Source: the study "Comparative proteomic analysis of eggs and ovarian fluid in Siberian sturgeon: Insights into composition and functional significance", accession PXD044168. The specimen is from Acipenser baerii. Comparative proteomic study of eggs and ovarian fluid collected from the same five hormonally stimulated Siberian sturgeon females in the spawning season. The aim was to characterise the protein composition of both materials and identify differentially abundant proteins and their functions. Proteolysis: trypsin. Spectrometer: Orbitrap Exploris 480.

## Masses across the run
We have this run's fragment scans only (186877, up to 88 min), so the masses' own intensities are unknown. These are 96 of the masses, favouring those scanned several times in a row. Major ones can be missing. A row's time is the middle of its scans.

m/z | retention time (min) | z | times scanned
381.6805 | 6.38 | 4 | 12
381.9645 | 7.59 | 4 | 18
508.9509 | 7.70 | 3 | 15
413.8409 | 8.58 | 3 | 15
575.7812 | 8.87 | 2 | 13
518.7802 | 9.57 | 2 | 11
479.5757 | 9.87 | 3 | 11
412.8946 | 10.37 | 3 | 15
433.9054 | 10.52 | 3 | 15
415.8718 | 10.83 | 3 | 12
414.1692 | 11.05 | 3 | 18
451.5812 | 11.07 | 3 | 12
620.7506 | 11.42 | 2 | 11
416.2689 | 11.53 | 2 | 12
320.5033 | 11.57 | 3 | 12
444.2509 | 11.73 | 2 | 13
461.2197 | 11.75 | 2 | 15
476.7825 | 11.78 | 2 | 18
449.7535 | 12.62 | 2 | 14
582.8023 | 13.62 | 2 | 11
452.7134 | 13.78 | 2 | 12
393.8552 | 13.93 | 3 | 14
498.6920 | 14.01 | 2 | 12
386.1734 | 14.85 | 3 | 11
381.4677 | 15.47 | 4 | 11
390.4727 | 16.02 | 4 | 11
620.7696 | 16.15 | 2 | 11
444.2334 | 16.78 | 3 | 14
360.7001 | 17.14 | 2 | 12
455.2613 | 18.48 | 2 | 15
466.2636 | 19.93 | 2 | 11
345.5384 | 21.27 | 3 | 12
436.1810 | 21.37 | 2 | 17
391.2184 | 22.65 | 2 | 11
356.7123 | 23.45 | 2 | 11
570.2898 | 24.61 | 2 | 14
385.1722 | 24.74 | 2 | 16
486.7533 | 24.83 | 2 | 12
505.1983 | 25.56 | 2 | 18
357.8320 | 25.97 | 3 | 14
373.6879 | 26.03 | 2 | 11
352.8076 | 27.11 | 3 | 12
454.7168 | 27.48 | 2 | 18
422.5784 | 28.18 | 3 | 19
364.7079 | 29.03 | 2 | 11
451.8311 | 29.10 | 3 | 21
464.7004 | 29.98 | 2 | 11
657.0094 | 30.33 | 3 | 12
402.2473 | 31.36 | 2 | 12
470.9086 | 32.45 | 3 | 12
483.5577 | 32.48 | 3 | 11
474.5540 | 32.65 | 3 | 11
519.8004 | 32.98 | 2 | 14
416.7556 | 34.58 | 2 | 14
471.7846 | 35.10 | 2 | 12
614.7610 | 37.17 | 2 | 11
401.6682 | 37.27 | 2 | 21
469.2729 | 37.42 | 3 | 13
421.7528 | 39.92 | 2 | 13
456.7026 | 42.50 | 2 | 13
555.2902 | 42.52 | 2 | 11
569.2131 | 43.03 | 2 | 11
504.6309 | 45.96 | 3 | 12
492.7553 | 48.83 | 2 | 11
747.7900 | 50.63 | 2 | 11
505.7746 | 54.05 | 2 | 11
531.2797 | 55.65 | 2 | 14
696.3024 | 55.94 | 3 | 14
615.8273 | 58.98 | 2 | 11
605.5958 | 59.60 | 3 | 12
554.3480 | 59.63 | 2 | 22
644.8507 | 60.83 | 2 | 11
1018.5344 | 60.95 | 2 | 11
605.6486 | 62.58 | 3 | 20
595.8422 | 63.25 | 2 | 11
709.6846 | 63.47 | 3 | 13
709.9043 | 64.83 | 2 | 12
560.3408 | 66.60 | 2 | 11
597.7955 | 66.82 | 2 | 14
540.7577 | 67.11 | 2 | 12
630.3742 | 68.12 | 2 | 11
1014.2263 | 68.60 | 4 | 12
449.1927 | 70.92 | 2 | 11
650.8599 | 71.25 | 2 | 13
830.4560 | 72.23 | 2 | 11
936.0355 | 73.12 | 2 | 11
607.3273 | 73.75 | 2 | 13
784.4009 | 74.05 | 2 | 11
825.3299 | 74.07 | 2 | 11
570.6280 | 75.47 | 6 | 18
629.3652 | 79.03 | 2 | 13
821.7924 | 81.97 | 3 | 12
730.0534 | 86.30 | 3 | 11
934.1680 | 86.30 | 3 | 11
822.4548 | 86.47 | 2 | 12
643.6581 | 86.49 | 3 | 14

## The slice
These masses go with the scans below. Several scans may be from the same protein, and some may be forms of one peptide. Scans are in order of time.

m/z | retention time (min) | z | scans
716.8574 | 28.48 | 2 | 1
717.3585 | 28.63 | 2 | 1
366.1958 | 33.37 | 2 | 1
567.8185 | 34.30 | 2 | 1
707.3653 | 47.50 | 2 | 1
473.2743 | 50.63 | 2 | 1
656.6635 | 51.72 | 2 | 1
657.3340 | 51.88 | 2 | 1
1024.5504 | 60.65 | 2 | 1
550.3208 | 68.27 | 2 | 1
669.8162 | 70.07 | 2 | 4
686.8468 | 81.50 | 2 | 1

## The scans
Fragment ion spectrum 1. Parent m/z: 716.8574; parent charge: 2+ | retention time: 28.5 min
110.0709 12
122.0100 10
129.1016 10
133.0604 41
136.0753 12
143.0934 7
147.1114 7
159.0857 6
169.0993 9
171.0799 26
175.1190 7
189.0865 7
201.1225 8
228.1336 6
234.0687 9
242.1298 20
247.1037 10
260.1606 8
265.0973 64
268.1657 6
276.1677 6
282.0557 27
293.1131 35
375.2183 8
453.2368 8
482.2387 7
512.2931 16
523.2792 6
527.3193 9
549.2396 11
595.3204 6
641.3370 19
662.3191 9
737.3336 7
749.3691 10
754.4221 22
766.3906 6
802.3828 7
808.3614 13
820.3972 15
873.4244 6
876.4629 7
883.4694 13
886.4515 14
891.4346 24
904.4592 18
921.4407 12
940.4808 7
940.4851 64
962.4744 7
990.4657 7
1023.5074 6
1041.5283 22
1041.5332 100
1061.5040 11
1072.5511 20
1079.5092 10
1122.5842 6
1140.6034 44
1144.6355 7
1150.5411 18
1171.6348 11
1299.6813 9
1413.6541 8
Fragment annotation: 175.1190 y1 +R; 276.1677 y2 +T; 512.2931 y4 +HV; 641.3370 y5 +E; 754.4221 y6 +I; 883.4694 y7 +E; 940.4851 y8 +G; 1041.5332 y9 +T; 1140.6034 y10 +V; 293.1131 b2 +EY; 1122.5842 y10-H2O; 110.0709 immonium H; 136.0753 immonium Y
Sequence: EYVTGEIEHVTR [confident]
Protein: ATP-dependent 6-phosphofructokinase (EOD39_9889, A0A662YU83, Acipenser ruthenus)

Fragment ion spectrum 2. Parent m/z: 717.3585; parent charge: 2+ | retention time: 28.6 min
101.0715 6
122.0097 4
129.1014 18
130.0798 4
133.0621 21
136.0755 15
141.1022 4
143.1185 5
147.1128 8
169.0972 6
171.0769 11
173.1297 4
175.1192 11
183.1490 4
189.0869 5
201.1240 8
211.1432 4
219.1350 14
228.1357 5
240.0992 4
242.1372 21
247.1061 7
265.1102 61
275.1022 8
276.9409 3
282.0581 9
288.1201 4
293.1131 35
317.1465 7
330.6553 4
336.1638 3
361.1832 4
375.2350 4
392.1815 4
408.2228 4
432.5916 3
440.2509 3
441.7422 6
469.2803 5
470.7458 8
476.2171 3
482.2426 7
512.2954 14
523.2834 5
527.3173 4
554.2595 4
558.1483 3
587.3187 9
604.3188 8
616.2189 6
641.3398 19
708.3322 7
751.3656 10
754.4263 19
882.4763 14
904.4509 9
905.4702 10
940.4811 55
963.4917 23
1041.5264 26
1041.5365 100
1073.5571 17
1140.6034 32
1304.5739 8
Fragment annotation: 175.1192 y1 +R; 375.2350 y3 +VT; 512.2954 y4 +H; 641.3398 y5 +E; 754.4263 y6 +I; 940.4811 y8 +GE; 470.7458 y8++; 1041.5365 y9 +T; 1140.6034 y10 +V; 293.1131 b2 +EY; 392.1815 b3 +V; 275.1022 b2-H2O; 173.1297 int. VT-CO; 201.1240 int. VT; 288.1201 int. TGE; 136.0755 immonium Y
Sequence: EYVTGEIEHVTR picked at isotope +1 [confident]
Protein: ATP-dependent 6-phosphofructokinase (EOD39_9889, A0A662YU83, Acipenser ruthenus)

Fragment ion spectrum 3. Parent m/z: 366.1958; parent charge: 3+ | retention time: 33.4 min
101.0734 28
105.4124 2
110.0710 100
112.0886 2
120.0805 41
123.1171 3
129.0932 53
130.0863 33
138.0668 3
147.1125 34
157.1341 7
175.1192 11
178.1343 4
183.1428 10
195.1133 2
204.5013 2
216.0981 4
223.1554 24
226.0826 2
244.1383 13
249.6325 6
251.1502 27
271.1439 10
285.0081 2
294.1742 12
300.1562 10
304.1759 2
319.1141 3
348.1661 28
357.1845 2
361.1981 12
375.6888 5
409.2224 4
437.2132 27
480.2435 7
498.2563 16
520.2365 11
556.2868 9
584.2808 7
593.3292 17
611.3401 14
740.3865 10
Fragment annotation: 175.1192 y1 +R; 361.1981 y2 +W; 498.2563 y3 +H; 249.6325 y3++; 611.3401 y4 +I; 740.3865 y5 +E; 480.2435 y3-H2O; 593.3292 y4-H2O; 110.0710 immonium H; 112.0886 immonium R-NH3
Sequence: GAINEIHWR picked at isotope +1 [fairly confident]
Protein: ATP-dependent 6-phosphofructokinase (EOD39_9889, A0A662YU83, Acipenser ruthenus)

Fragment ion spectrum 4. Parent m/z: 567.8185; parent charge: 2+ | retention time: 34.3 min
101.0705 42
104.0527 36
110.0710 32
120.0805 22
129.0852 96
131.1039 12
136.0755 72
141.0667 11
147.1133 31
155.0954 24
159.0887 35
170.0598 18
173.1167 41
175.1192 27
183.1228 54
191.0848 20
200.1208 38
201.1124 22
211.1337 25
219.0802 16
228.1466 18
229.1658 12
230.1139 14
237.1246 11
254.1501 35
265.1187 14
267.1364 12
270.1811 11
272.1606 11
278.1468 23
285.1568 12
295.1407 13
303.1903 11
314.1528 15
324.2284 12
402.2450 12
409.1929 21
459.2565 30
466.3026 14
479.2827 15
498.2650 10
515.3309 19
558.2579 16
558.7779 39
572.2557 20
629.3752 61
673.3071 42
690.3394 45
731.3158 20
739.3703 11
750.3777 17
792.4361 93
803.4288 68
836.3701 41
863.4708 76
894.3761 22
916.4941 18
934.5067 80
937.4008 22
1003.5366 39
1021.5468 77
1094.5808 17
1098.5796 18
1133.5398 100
Fragment annotation: 175.1192 y1 +R; 402.2450 y3 +VQ; 515.3309 y4 +L; 629.3752 y5 +N; 792.4361 y6 +Y; 863.4708 y7 +A; 934.5067 y8 +A; 1021.5468 y9 +S; 272.1606 b3 +LSA; 1003.5366 y9-H2O; 254.1501 b3-H2O; 230.1139 int. SAA; 101.0705 immonium Q; 136.0755 immonium Y
Sequence: LSAAYNLVQR [confident]
Protein: ATP-dependent 6-phosphofructokinase (EOD39_9889, A0A662YU83, Acipenser ruthenus)

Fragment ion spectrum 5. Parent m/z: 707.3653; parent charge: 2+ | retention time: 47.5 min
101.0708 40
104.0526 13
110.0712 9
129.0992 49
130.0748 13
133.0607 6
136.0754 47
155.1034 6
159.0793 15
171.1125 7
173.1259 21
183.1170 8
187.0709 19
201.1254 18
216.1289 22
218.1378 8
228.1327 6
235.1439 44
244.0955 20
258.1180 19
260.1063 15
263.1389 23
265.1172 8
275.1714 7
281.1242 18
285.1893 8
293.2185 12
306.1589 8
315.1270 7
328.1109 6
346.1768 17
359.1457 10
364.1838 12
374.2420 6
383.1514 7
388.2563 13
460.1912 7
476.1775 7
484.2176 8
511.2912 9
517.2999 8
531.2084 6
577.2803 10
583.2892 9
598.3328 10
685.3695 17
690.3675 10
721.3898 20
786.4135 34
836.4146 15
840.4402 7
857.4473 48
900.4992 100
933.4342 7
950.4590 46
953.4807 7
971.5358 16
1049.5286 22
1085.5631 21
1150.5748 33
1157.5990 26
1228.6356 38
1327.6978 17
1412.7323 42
Fragment annotation: 388.2563 y4; 517.2999 y5 +E; 721.3898 y7 +GF; 836.4146 y8 +D; 950.4590 y9 +N; 1049.5286 y10 +V; 1150.5748 y11 +T; 263.1389 b2 +VY; 364.1838 b3 +T; 201.1254 y2-NH3; 933.4342 y9-NH3; 346.1768 b3-H2O; 235.1439 a2; 136.0754 immonium Y
Sequence: VYTVNDGFEGLAK picked at isotope +1 [fairly confident]
Protein: ATP-dependent 6-phosphofructokinase (EOD39_9889, A0A662YU83, Acipenser ruthenus)

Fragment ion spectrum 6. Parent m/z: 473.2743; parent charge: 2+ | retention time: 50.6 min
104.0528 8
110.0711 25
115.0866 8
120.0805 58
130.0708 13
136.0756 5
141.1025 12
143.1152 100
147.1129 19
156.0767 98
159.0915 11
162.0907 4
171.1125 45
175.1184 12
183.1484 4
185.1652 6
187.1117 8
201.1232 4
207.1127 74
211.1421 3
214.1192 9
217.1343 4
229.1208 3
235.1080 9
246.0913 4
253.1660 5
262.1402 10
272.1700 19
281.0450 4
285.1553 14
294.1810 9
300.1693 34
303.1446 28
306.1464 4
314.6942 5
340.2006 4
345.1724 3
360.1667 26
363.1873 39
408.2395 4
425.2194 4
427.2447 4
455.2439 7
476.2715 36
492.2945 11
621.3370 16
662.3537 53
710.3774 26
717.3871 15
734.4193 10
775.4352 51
Fragment annotation: 147.1129 y1 +K; 262.1402 y2 +D; 363.1873 y3 +T; 476.2715 y4 +I; 662.3537 y5 +W; 775.4352 y6 +L; 171.1125 b2 +AV; 159.0915 immonium W
Sequence: AVLWITDK [confident]
Protein: ATP-dependent 6-phosphofructokinase (EOD39_9889, A0A662YU83, Acipenser ruthenus)

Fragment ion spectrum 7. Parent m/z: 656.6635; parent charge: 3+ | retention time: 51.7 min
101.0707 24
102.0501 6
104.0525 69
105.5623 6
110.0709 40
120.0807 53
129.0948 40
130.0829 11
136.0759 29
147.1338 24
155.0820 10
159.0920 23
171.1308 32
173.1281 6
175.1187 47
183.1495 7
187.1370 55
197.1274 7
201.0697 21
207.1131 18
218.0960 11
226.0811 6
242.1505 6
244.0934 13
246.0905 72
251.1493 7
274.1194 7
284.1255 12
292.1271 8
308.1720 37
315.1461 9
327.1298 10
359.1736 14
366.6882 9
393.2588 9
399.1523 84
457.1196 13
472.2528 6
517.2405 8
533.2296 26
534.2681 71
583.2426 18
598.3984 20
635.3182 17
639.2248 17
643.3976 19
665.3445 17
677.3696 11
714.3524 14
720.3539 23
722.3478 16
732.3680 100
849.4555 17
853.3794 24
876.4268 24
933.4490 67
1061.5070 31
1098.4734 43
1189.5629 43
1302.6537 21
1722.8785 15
Fragment annotation: 175.1187 y1 +R; 534.2681 y4 +PFD; 635.3182 y5 +T; 732.3680 y6 +P; 366.6882 y6++; 876.4268 y8 +GS; 933.4490 y9 +G; 1061.5070 y10 +Q; 1189.5629 y11 +Q; 1302.6537 y12 +L; 720.3539 y13++ +H; 1722.8785 y16 +ILG; 246.0905 b2 +MN; 359.1736 b3 +I; 472.2528 b4 +L; 517.2405 y4-NH3; 714.3524 y6-H2O; 218.0960 a2; 242.1505 int. LQ; 251.1493 int. HL; 308.1720 int. LGH; 101.0707 immonium Q; 104.0525 immonium M; 110.0709 immonium H; 120.0807 immonium F
Sequence: MNILGHLQQGGSPTPFDR [confident]
Protein: ATP-dependent 6-phosphofructokinase (EOD39_9889, A0A662YU83, Acipenser ruthenus)

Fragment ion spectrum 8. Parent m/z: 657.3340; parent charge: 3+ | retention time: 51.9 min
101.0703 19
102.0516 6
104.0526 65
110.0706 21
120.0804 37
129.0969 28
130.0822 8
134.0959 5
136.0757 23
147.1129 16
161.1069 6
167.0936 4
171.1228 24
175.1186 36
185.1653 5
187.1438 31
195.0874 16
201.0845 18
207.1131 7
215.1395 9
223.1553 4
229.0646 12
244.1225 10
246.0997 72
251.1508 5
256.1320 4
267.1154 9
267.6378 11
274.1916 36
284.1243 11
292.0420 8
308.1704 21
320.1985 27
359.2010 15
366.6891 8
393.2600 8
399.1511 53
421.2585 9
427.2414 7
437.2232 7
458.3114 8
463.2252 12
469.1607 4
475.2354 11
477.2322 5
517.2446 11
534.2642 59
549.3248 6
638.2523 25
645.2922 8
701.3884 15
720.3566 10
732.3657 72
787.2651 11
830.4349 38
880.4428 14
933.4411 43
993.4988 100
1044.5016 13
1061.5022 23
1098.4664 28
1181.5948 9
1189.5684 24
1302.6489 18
Fragment annotation: 175.1186 y1 +R; 534.2642 y4 +PFD; 267.6378 y4++; 732.3657 y6 +PT; 366.6891 y6++; 933.4411 y9 +GGS; 1061.5022 y10 +Q; 1189.5684 y11 +Q; 1302.6489 y12 +L; 720.3566 y13++ +H; 517.2446 y4-NH3; 229.0646 b2-NH3; 308.1704 int. LGH; 421.2585 int. ILGH; 101.0703 immonium Q; 104.0526 immonium M; 110.0706 immonium H; 120.0804 immonium F
Sequence: MNILGHLQQGGSPTPFDR picked at isotope +2 [fairly confident]
Protein: ATP-dependent 6-phosphofructokinase (EOD39_9889, A0A662YU83, Acipenser ruthenus)

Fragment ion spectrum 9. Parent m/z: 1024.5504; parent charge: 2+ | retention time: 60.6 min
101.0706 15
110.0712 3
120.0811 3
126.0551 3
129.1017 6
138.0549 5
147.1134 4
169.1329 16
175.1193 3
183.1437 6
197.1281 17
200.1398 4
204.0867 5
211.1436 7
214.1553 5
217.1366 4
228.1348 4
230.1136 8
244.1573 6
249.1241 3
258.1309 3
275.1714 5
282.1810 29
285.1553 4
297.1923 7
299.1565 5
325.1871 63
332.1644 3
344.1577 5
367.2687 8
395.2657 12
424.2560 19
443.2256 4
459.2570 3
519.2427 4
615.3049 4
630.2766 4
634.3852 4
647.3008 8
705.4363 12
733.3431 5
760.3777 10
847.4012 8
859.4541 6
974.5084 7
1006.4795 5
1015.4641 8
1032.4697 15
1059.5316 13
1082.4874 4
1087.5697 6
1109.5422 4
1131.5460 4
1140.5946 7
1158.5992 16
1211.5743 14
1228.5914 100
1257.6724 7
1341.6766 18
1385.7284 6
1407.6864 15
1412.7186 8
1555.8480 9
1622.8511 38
Fragment annotation: no ion series assigned
Sequence: no reliable match

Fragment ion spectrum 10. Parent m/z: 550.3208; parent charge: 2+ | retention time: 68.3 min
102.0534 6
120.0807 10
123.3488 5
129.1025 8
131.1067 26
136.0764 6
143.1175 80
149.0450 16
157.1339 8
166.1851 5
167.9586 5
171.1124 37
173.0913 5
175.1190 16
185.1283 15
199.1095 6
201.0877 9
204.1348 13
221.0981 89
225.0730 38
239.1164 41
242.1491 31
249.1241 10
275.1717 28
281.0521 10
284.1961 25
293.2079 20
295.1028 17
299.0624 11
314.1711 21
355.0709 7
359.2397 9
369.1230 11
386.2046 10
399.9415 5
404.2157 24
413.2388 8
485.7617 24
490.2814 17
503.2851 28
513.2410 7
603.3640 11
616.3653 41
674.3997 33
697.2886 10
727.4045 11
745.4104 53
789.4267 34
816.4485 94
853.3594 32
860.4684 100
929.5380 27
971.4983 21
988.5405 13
Fragment annotation: 204.1348 y2 +GK; 275.1717 y3 +A; 404.2157 y4 +E; 503.2851 y5 +V; 616.3653 y6 +L; 745.4104 y7 +E; 816.4485 y8 +A; 929.5380 y9 +L; 171.1124 b2 +GL; 284.1961 b3 +L; 129.1025 y1-H2O; 386.2046 y4-H2O; 727.4045 y7-H2O; 143.1175 a2; 314.1711 int. LAE; 413.2388 int. AELV
Sequence: GLLAELVEAGK [confident]
Protein: ATP-dependent 6-phosphofructokinase (EOD39_9889, A0A662YU83, Acipenser ruthenus)
Probably mixed in: IQADALMALR (2+), giving 175.1190 y1; 242.1491 b2; 359.2397 y3; 490.2814 y4; 603.3640 y5; 674.3997 y6; 789.4267 y7; 860.4684 y8

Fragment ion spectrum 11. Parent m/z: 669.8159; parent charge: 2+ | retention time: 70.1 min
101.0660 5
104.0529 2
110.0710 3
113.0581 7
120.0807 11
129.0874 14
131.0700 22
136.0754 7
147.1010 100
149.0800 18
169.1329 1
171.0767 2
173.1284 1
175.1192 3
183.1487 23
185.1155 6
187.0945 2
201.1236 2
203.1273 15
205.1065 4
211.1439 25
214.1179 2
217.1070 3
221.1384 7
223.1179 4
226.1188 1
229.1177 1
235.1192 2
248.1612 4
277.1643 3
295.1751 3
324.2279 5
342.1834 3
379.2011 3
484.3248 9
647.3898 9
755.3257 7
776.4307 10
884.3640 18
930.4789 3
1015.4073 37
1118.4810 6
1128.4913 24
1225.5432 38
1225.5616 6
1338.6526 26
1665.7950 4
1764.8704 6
Fragment annotation: 248.1612 y2 +TK; 379.2011 y3 +M; 755.3257 y6 +C(+45.99)VQ; 884.3640 y7 +E; 1015.4073 y8 +M; 1128.4913 y9 +L; 1225.5432 y10 +P; 211.1439 b2 +LP; 324.2279 b3 +L; 183.1487 a2; 342.1834 int. PLM; 104.0529 immonium M
Sequence: LPLMEC(+45.99)VQMTK [confident]
Protein: ATP-dependent 6-phosphofructokinase (EOD39_9889, A0A662YU83, Acipenser ruthenus)

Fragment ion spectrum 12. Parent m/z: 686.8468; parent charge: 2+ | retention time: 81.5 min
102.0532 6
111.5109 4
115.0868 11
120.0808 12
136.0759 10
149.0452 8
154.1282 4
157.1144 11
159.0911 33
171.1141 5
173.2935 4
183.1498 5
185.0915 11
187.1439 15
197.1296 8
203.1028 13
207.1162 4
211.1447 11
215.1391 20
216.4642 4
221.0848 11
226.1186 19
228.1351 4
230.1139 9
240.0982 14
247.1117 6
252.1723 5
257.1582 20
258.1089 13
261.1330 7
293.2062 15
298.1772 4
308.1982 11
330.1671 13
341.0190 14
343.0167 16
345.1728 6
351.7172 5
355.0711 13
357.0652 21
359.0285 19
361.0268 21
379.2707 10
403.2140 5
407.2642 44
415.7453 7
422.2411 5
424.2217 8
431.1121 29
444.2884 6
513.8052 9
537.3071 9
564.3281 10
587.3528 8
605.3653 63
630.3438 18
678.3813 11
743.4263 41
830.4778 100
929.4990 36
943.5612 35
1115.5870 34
Fragment annotation: 247.1117 y2 +PM; 403.2140 y3 +R; 630.3438 y5 +NL; 743.4263 y6 +L; 929.4990 y7 +W; 1115.5870 y8 +W; 258.1089 b2 +EQ; 240.0982 b2-H2O; 102.0532 a1; 230.1139 a2; 159.0911 immonium W
Sequence: EQWWLNLRPM [confident]
Protein: ATP-dependent 6-phosphofructokinase (EOD39_9889, A0A662YU83, Acipenser ruthenus)

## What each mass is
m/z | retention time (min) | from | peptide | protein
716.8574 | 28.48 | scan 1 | EYVTGEIEHVTR | ATP-dependent 6-phosphofructokinase (A0A662YU83)
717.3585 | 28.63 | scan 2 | EYVTGEIEHVTR picked at isotope +1 | ATP-dependent 6-phosphofructokinase (A0A662YU83)
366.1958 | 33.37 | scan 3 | GAINEIHWR picked at isotope +1 | ATP-dependent 6-phosphofructokinase (A0A662YU83)
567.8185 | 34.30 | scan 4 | LSAAYNLVQR | ATP-dependent 6-phosphofructokinase (A0A662YU83)
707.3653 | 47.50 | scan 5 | VYTVNDGFEGLAK picked at isotope +1 | ATP-dependent 6-phosphofructokinase (A0A662YU83)
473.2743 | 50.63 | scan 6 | AVLWITDK | ATP-dependent 6-phosphofructokinase (A0A662YU83)
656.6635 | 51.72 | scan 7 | MNILGHLQQGGSPTPFDR | ATP-dependent 6-phosphofructokinase (A0A662YU83)
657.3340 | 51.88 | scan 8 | MNILGHLQQGGSPTPFDR picked at isotope +2 | ATP-dependent 6-phosphofructokinase (A0A662YU83)
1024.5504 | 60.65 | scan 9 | unknown | -
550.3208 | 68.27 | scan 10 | GLLAELVEAGK | ATP-dependent 6-phosphofructokinase (A0A662YU83)
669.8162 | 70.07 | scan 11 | LPLMEC(+45.99)VQMTK | ATP-dependent 6-phosphofructokinase (A0A662YU83)
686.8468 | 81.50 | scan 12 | EQWWLNLRPM | ATP-dependent 6-phosphofructokinase (A0A662YU83)

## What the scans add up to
- Scans 1, 2, 3, 4, 5, 6, 7, 8, 10, 11 and 12: 9 peptides of ATP-dependent 6-phosphofructokinase (EOD39_9889, A0A662YU83, Acipenser ruthenus). These scans cover residues 1111-1120, 1146-1156, 1358-1368, 1444-1465, 1667-1684, 1694-1701, 1750-1759 and 1772-1783 of its 1792 residues.